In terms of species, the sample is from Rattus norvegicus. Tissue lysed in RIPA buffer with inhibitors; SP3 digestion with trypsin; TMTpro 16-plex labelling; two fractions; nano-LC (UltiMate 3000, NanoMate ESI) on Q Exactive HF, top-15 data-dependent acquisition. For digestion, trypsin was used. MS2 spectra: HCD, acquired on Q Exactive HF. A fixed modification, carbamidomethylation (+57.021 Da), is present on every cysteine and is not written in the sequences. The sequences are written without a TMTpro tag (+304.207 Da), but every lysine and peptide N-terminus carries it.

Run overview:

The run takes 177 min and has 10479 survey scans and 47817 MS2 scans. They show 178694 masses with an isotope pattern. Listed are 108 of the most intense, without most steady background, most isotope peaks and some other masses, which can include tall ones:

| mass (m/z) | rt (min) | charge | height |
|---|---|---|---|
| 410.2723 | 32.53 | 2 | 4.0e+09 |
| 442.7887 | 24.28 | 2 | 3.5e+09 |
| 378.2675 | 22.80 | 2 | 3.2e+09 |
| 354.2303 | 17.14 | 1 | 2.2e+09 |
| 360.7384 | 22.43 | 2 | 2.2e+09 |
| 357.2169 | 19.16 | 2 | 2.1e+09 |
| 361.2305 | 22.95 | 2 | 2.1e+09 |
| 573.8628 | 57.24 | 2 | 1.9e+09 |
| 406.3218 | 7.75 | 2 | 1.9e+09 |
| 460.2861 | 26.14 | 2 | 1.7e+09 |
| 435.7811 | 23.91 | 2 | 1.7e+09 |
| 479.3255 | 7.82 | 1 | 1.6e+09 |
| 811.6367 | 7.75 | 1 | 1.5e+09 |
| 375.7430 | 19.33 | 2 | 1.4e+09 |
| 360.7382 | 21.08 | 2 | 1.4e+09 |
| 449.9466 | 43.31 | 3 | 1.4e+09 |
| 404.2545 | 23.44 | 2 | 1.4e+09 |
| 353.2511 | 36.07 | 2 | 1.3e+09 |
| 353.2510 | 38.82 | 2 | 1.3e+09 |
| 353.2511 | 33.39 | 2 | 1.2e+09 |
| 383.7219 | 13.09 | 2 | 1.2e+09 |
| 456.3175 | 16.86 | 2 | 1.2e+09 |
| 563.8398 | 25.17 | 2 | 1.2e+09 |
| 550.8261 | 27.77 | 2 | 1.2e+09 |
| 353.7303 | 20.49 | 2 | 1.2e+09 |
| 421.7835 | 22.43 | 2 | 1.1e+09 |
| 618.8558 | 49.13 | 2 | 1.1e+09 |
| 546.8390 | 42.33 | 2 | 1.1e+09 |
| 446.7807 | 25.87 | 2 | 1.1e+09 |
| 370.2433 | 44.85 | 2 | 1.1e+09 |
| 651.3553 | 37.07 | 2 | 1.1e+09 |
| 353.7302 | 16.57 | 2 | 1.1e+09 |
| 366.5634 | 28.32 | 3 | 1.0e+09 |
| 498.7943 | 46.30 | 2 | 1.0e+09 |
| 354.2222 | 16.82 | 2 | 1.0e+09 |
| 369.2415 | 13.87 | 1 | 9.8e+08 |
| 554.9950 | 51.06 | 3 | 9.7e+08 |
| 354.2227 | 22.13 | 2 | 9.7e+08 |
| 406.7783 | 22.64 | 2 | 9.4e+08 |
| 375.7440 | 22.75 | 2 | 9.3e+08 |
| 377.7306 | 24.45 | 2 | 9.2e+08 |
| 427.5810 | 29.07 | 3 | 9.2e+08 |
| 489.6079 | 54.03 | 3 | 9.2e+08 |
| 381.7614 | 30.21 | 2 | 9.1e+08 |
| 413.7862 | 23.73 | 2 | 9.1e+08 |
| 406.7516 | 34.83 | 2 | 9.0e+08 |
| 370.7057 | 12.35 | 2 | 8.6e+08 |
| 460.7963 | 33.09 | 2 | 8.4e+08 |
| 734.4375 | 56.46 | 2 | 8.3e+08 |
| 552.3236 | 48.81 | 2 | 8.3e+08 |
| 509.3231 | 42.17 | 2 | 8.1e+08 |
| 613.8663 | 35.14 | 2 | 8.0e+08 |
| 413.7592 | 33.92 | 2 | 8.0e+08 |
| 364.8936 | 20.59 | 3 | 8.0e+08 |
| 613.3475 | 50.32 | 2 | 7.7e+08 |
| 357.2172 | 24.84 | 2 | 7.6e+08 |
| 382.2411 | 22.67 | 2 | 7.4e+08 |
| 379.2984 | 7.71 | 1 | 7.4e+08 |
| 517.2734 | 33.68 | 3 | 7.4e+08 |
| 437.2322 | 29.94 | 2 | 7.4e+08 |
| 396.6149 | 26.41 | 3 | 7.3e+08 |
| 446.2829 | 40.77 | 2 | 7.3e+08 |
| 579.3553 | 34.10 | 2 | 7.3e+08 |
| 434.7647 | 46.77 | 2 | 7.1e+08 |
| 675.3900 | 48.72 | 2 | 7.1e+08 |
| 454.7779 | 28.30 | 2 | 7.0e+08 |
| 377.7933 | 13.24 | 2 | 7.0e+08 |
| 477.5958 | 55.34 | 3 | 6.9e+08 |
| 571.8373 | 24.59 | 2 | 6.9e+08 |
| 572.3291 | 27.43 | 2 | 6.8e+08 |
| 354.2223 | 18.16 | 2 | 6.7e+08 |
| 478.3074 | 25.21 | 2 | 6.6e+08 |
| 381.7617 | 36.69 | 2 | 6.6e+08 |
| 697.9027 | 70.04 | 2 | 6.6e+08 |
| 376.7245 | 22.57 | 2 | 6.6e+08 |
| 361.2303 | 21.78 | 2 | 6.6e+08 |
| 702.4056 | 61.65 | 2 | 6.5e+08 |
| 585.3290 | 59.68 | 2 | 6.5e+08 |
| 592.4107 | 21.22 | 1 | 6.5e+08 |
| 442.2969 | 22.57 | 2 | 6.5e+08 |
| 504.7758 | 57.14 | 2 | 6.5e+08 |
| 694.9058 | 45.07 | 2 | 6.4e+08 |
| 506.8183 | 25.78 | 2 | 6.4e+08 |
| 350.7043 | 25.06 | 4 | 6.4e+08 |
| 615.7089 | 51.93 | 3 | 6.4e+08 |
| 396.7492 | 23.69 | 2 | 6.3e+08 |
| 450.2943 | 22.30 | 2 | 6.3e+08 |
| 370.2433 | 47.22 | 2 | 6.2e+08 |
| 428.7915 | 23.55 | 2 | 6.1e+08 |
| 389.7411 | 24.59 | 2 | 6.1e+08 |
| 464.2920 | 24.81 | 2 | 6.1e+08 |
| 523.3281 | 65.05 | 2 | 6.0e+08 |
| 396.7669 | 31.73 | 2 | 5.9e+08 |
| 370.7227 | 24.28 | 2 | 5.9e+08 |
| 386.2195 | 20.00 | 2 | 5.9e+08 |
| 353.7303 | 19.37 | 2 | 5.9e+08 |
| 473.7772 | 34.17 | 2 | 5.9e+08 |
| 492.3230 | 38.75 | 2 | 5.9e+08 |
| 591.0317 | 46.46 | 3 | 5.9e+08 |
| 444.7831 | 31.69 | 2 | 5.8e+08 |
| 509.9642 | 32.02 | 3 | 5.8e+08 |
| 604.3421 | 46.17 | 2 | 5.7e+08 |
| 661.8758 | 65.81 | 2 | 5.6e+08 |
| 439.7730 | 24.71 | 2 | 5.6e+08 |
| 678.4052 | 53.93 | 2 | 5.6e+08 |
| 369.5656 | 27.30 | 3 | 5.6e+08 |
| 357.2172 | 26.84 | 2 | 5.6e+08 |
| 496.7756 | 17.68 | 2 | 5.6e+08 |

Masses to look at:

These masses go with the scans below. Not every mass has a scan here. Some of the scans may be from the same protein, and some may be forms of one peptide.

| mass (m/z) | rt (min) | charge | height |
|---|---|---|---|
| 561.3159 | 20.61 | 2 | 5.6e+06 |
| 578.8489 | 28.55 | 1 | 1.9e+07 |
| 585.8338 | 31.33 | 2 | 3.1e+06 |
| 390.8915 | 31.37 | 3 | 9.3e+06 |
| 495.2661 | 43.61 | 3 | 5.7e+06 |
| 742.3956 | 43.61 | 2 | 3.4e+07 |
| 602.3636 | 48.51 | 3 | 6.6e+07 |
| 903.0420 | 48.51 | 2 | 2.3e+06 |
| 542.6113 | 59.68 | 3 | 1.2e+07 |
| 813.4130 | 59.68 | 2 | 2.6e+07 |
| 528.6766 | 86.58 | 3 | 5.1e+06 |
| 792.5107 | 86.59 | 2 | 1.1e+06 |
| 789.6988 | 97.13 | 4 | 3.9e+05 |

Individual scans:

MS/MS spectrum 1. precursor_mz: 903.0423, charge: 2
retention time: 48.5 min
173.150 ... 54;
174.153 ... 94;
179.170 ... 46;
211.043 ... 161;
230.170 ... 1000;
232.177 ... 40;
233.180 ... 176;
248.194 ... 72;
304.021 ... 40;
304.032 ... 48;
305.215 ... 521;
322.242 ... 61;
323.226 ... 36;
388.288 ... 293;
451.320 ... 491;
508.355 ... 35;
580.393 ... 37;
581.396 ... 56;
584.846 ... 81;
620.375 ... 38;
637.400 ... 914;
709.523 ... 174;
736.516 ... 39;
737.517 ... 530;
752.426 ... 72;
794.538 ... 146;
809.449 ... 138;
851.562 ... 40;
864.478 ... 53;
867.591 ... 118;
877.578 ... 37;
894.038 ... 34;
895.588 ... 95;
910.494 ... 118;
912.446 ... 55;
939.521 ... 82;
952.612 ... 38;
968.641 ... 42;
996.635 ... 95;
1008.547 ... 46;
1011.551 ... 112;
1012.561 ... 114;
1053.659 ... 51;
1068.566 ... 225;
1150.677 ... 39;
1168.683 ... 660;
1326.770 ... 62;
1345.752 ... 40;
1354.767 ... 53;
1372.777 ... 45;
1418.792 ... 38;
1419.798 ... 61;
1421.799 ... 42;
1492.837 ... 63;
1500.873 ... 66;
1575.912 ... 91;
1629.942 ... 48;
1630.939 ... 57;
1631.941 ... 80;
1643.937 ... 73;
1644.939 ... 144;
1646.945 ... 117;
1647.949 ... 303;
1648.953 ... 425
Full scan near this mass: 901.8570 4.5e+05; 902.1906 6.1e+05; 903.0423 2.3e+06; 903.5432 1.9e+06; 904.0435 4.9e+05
Peak annotations:
| m/z | ion |
|---|---|
| 637.400 | y2 |
| 1168.683 | b6 |
| 737.517 | b1 |
| 305.215 | intact tag |
| 451.320 | y1 |
| 1068.566 | y7 |
| 709.523 | a1 |
| 794.538 | b2 |
| 809.449 | y4 |
| 867.591 | a3 |
| 910.494 | y5 |
| 1012.561 | y6 13C |
| 1011.551 | y6 |
| 895.588 | b3 |
| 996.635 | b4 |
| 584.846 | b6 2+ |
| 752.426 | y3 |
| 1326.770 | a7 |
| 1354.767 | b7 |
| 1053.659 | b5 |
| 968.641 | a4 |
| 1150.677 | b6-H2O |
| 620.375 | y2-NH3 |
| 877.578 | b3-H2O |
| 894.038 | prec-H2O 2+ |
Top hit: KGTTGDWK
Est. probability: 0.99
From: Sulfotransferase 1A1 (Sult1a1, P17988)

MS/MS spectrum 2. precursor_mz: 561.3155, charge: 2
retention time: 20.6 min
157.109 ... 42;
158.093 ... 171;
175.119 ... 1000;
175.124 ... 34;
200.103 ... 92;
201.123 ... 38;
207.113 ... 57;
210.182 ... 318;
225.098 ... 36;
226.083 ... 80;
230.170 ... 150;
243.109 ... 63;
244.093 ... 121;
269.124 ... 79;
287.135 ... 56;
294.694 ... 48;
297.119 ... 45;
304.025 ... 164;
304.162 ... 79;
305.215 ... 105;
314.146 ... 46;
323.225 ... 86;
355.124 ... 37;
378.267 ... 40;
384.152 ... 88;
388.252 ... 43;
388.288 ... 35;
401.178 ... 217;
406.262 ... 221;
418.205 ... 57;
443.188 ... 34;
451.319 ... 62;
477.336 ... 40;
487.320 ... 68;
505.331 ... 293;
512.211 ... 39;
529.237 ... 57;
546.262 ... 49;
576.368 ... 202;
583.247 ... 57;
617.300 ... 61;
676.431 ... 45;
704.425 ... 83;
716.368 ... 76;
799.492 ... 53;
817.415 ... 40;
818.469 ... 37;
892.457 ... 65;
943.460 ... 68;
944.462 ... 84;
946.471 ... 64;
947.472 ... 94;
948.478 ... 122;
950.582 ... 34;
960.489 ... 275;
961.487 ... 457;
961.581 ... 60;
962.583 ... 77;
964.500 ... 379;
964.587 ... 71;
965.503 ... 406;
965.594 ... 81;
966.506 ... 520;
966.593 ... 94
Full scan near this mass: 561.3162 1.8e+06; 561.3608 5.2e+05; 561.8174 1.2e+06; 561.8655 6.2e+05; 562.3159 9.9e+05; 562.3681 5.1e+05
Peak annotations:
| m/z | ion |
|---|---|
| 175.119 | y1 |
| 505.331 | b2 |
| 406.262 | b1 |
| 401.178 | y3-NH3 |
| 576.368 | b3 |
| 158.093 | y1-NH3 |
| 305.215 | intact tag |
| 704.425 | b4 |
| 304.162 | y2 |
| 716.368 | y6 |
| 487.320 | b2-H2O |
| 617.300 | y5 |
| 529.237 | y4-NH3 |
| 418.205 | y3 |
| 287.135 | y2-NH3 |
| 546.262 | y4 |
| 314.146 | internal AQN |
| 676.431 | a4 |
| 157.109 | y1-H2O |
| 477.336 | a2 |
| 378.267 | a1 |
| 818.469 | b5 |
| 443.188 | internal AQNE |
Top hit: TVAQNER
Est. probability: 0.99
From: Sulfotransferase 1A1 (Sult1a1, P17988) (or a close relative)

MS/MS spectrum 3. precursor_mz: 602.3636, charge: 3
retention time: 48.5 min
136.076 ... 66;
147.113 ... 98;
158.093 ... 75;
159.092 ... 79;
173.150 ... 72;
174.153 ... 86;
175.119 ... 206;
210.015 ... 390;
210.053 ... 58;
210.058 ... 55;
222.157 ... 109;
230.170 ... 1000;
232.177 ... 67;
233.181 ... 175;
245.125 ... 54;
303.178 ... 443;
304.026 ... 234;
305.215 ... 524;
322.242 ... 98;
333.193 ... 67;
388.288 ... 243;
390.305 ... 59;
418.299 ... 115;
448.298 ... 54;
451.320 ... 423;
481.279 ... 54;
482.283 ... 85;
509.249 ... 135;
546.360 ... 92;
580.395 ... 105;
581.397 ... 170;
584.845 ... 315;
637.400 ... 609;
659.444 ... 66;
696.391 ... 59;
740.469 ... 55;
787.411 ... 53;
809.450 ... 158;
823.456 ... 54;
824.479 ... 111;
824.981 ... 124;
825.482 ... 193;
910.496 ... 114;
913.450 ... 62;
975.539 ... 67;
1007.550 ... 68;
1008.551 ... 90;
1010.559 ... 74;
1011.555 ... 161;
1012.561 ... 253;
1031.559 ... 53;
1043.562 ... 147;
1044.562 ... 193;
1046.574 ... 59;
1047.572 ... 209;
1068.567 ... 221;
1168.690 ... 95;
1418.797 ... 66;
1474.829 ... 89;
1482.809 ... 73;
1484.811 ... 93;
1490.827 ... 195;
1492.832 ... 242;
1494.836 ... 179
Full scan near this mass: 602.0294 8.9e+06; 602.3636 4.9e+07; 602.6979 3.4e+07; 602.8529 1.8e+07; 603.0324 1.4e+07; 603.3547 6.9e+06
Same neutral mass as scan 1, at another charge and at about the same time. The peaks in common include scan 1's b6, b6 2+, y1, y2, y4, y5 and y7.
Peak annotations:
| m/z | ion |
|---|---|
| 637.400 | y2 |
| 305.215 | intact tag |
| 451.320 | y1 |
| 584.845 | b6 2+ |
| 1068.567 | y7 |
| 809.450 | y4 |
| 910.496 | y5 |
| 1168.690 | b6 |
| 159.092 | imm. W |
| 448.298 | b3 2+ |
Top hit: KGTTGDWK
Est. probability: 0.99
From: Sulfotransferase 1A1 (Sult1a1, P17988)

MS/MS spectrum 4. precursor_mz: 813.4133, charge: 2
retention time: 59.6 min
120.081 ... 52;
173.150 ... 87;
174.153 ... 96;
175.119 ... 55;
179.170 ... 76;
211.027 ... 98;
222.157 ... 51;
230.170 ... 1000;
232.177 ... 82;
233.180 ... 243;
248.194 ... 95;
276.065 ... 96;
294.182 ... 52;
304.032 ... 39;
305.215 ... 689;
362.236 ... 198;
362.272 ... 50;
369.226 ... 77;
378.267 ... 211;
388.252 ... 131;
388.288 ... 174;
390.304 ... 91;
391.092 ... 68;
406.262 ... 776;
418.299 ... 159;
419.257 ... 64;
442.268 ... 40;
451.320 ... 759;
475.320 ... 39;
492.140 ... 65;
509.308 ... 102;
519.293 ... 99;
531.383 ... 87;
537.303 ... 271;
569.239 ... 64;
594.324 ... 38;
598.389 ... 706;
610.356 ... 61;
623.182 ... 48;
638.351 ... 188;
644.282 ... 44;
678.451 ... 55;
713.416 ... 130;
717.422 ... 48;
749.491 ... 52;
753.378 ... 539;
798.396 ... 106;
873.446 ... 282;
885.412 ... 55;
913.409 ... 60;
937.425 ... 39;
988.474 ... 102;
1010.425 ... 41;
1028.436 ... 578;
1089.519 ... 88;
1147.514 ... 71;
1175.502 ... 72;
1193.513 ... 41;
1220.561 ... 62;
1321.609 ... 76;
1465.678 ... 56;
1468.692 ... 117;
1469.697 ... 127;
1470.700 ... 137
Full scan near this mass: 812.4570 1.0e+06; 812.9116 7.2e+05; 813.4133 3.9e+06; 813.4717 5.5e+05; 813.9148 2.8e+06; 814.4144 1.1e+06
Peak annotations:
| m/z | ion |
|---|---|
| 406.262 | b1 |
| 451.320 | y1 |
| 598.389 | y2 |
| 305.215 | intact tag |
| 1028.436 | b6 |
| 753.378 | b4 |
| 873.446 | y4 |
| 537.303 | b2 |
| 378.267 | a1 |
| 638.351 | b3 |
| 713.416 | y3 |
| 509.308 | a2 |
| 988.474 | y5 |
| 519.293 | b2-H2O |
| 276.065 | internal DC |
| 1089.519 | y6 |
| 1175.502 | b7 |
| 1147.514 | a7 |
| 391.092 | internal DCD |
| 492.140 | internal TDCD |
| 1220.561 | y7 |
| 610.356 | a3 |
| 913.409 | b5 |
| 885.412 | a5 |
| 120.081 | imm. F |
| 1010.425 | b6-H2O |
Top hit: TMTDCDFK
Est. probability: 0.99
From: Sulfotransferase 1A1 (Sult1a1, P17988)

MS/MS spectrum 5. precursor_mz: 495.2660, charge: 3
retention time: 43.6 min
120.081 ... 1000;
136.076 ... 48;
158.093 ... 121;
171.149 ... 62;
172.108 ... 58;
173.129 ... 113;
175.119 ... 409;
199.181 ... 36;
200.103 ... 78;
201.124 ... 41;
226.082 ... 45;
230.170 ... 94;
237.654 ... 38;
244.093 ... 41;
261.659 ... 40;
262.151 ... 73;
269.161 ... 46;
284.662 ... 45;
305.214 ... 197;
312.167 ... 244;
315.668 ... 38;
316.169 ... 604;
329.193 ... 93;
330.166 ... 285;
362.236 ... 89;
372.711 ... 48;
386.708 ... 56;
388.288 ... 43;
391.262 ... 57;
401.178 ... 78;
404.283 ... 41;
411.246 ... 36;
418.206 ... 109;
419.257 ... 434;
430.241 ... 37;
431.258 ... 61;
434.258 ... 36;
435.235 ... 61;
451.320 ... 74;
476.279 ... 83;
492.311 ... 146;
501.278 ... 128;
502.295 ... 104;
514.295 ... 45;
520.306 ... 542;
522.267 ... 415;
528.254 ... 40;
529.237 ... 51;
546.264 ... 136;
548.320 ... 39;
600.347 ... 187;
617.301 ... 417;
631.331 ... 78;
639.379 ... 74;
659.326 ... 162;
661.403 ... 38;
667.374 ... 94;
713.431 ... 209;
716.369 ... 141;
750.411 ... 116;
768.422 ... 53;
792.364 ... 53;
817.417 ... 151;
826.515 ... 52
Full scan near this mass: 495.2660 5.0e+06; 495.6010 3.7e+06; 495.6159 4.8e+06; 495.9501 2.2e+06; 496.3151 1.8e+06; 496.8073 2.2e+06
Against scan 2, the neutral mass is about 362.16 Da heavier. Recurring here: scan 2's y1, y3, y4, y5 and y6. Moved by the same mass: that scan's b1 to 768.422 (b4 here).
Peak annotations:
| m/z | ion |
|---|---|
| 120.081 | imm. F |
| 520.306 | b2 |
| 419.257 | b1 |
| 617.301 | y5 |
| 175.119 | y1 |
| 305.214 | intact tag |
| 817.417 | y7 |
| 492.311 | a2 |
| 716.369 | y6 |
| 546.264 | y4 |
| 158.093 | y1-NH3 |
| 750.411 | b4-H2O |
| 173.129 | internal TV-CO |
| 418.206 | y3 |
| 502.295 | b2-H2O |
| 667.374 | b3 |
| 200.103 | internal AQ |
| 401.178 | y3-NH3 |
| 639.379 | a3 |
| 172.108 | internal AQ-CO |
| 391.262 | a1 |
| 768.422 | b4 |
| 529.237 | y4-NH3 |
| 226.082 | internal NE-H2O |
| 201.124 | internal TV |
| 244.093 | internal NE |
| 528.254 | y4-H2O |
Top hit: NTFTVAQNER
Est. probability: 0.99
From: Sulfotransferase 1A1 (Sult1a1, P17988)

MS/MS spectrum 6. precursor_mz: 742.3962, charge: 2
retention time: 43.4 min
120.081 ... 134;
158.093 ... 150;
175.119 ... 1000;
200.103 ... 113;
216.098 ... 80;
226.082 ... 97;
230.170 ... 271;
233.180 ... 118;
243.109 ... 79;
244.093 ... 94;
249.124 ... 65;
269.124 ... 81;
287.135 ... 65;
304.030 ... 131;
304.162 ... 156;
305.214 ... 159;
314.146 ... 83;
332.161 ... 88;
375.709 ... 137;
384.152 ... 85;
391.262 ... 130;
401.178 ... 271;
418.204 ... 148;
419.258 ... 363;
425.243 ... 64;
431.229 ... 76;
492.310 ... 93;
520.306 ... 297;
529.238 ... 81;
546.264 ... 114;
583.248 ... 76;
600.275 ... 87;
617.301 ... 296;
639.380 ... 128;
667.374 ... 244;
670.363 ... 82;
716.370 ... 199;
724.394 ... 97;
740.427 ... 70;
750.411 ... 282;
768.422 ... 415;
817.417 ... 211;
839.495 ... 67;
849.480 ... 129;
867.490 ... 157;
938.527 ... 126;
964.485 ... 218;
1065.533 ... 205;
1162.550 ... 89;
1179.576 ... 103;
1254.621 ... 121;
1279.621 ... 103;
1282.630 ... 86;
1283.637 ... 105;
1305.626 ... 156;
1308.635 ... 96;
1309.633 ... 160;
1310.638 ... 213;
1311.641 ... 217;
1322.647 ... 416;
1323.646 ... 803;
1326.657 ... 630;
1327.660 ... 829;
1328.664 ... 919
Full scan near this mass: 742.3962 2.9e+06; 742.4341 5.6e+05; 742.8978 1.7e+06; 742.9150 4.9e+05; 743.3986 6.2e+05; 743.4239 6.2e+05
The same neutral mass as scan 5, at another charge and at about the same time. Recurring here: scan 5's b3, b4, y1, y3, y4, y5, y6 and y7.
Peak annotations:
| m/z | ion |
|---|---|
| 175.119 | y1 |
| 768.422 | b4 |
| 419.258 | b1 |
| 520.306 | b2 |
| 617.301 | y5 |
| 750.411 | b4-H2O |
| 401.178 | y3-NH3 |
| 667.374 | b3 |
| 964.485 | y8 |
| 817.417 | y7 |
| 1065.533 | y9 |
| 716.370 | y6 |
| 305.214 | intact tag |
| 867.490 | b5 |
| 304.162 | y2 |
| 158.093 | y1-NH3 |
| 418.204 | y3 |
| 120.081 | imm. F |
| 391.262 | a1 |
| 849.480 | b5-H2O |
| 639.380 | a3 |
| 938.527 | b6 |
| 546.264 | y4 |
| 200.103 | internal AQ |
| 226.082 | internal NE-H2O |
| 244.093 | internal NE |
| 492.310 | a2 |
| 600.275 | y5-NH3 |
| 314.146 | internal AQN |
| 529.238 | y4-NH3 |
| 216.098 | internal NE-CO |
| 243.109 | internal QN |
| 740.427 | a4 |
| 839.495 | a5 |
| 249.124 | internal TF |
| 287.135 | y2-NH3 |
Top hit: NTFTVAQNER
Est. probability: 0.99
From: Sulfotransferase 1A1 (Sult1a1, P17988)

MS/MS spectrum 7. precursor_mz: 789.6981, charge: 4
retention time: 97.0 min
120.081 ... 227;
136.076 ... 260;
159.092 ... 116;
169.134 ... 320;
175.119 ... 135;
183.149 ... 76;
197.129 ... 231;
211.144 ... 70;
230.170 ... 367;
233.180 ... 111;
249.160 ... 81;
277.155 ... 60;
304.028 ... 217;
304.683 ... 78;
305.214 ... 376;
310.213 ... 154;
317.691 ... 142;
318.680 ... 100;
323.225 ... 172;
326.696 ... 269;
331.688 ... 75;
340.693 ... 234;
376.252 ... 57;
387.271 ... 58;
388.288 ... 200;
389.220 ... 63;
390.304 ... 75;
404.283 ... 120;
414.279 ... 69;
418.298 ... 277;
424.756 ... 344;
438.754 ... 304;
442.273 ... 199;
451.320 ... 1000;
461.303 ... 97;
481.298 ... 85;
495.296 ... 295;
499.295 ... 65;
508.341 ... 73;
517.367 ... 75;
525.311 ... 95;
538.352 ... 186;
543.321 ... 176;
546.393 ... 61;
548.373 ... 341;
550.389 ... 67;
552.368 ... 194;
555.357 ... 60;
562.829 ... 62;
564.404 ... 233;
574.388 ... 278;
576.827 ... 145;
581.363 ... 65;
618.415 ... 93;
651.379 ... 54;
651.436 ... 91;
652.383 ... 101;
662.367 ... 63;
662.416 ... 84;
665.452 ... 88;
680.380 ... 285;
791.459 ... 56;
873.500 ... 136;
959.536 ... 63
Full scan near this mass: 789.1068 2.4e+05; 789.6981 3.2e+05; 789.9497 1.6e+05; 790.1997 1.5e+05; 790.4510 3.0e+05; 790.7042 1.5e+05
Peak annotations:
| m/z | ion |
|---|---|
| 451.320 | y1 |
| 305.214 | intact tag |
| 548.373 | y2 |
| 438.754 | b5 2+ |
| 495.296 | b6 2+ |
| 680.380 | b3 |
| 136.076 | imm. Y |
| 340.693 | b3 2+ |
| 120.081 | imm. F |
| 442.273 | b1 |
| 543.321 | b2 |
| 310.213 | internal PVL |
| 576.827 | b7 2+ |
| 652.383 | a3 |
| 525.311 | b2-H2O |
| 662.416 | y3 |
| 331.688 | b3-H2O 2+ |
| 414.279 | a1 |
| 389.220 | b4 2+ |
| 662.367 | b3-H2O |
| 791.459 | y4 |
Top hit: HTHPVLYLFYEDIKENPK
Est. probability: 0.99
From: Sulfotransferase 1A1 (Sult1a1, P17988)

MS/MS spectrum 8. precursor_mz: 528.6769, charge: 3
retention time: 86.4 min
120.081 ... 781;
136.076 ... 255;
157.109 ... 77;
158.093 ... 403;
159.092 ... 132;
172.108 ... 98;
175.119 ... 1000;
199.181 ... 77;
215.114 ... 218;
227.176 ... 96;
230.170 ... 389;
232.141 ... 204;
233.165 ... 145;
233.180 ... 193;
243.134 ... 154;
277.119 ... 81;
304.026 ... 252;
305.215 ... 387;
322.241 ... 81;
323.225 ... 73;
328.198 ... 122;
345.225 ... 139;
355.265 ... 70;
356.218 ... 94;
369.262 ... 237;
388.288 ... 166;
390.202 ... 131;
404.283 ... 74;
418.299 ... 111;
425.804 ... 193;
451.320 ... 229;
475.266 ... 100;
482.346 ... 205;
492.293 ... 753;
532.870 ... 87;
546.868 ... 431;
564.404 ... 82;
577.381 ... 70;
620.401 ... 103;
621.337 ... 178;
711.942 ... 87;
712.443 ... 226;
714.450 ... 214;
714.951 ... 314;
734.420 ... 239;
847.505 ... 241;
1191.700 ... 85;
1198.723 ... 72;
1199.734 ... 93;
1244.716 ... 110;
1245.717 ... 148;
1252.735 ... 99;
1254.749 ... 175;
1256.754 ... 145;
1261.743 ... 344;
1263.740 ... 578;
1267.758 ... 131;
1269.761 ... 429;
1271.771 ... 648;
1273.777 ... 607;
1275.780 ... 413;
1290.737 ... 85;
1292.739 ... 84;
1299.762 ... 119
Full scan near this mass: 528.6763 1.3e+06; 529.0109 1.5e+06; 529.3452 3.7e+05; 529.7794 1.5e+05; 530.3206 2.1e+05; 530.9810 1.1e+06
Peak annotations:
| m/z | ion |
|---|---|
| 175.119 | y1 |
| 120.081 | imm. F |
| 492.293 | y4 |
| 546.868 | b4 2+ |
| 158.093 | y1-NH3 |
| 305.215 | intact tag |
| 847.505 | y7 |
| 734.420 | y6 |
| 369.262 | b1 2+ |
| 215.114 | y2-NH3 |
| 482.346 | b3 2+ |
| 232.141 | y2 |
| 425.804 | b2 2+ |
| 621.337 | y5 |
| 345.225 | y3 |
| 390.202 | internal LEF |
| 328.198 | y3-NH3 |
| 620.401 | b5 2+ |
| 475.266 | y4-NH3 |
| 356.218 | internal ILE |
| 157.109 | y1-H2O |
Top hit: KILEFLGR
Est. probability: 0.99
From: Sulfotransferase 1A1 (Sult1a1, P17988)

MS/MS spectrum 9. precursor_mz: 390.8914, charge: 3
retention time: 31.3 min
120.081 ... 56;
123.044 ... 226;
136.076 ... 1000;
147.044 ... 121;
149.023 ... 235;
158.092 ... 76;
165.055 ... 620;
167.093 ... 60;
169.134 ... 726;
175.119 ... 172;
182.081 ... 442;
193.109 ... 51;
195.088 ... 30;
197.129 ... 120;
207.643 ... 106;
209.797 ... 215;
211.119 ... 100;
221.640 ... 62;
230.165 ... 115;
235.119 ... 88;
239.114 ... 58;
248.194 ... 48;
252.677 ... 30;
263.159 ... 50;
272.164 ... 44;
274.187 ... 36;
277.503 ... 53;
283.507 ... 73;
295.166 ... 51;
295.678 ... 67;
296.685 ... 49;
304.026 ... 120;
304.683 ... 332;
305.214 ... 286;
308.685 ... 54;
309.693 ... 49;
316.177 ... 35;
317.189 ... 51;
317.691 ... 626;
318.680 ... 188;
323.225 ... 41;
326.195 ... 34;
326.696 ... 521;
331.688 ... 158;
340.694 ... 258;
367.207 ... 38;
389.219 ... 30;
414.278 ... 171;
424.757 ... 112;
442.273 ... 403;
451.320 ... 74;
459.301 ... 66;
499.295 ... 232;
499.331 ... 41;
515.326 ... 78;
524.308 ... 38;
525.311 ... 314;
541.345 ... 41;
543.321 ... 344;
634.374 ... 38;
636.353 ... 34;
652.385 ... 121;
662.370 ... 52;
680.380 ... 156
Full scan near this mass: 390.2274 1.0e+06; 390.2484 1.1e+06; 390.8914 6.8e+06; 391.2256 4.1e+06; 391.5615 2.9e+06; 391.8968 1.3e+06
Relative to scan 7, this peptide measures about 1985.11 Da lighter. The peaks in common include that scan's b1, b2, b3, b3 2+ and b4 2+.
Peak annotations:
| m/z | ion |
|---|---|
| 136.076 | imm. Y |
| 182.081 | y1 |
| 442.273 | b1 |
| 543.321 | b2 |
| 525.311 | b2-H2O |
| 305.214 | intact tag |
| 340.694 | b3 2+ |
| 414.278 | a1 |
| 331.688 | b3-H2O 2+ |
| 680.380 | b3 |
| 652.385 | a3 |
| 515.326 | a2 |
| 221.640 | b1 2+ |
| 662.370 | b3-H2O |
| 295.166 | y2 |
| 263.159 | b2-H2O 2+ |
| 272.164 | b2 2+ |
| 389.219 | b4 2+ |
Top hit: HTHPVLY
Est. probability: 0.95
From: Sulfotransferase 1A1 (Sult1a1, P17988)

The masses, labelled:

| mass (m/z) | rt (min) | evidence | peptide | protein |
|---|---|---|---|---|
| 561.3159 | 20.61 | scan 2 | TVAQNER | Sult1a1 (or a close relative) |
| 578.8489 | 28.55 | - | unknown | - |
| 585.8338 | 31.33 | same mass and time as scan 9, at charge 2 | HTHPVLY | Sult1a1 |
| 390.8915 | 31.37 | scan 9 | HTHPVLY | Sult1a1 |
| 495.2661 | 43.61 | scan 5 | NTFTVAQNER | Sult1a1 |
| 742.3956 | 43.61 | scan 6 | NTFTVAQNER | Sult1a1 |
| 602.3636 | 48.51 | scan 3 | KGTTGDWK | Sult1a1 |
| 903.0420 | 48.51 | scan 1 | KGTTGDWK | Sult1a1 |
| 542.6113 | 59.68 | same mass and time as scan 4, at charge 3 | TMTDCDFK | Sult1a1 |
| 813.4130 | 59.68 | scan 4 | TMTDCDFK | Sult1a1 |
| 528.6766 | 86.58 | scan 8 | KILEFLGR | Sult1a1 |
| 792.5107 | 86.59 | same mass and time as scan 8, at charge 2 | KILEFLGR | Sult1a1 |
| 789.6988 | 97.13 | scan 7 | HTHPVLYLFYEDIKENPK | Sult1a1 |

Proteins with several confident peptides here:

- Scans 1, 2, 3, 4, 5, 6, 7, 8 and 9: 7 peptides of Sulfotransferase 1A1 (Sult1a1, P17988). These scans cover residues 180-197, 202-209, 254-271 and 279-286 of its 291 residues. 1 of the peptides could also come from a close relative.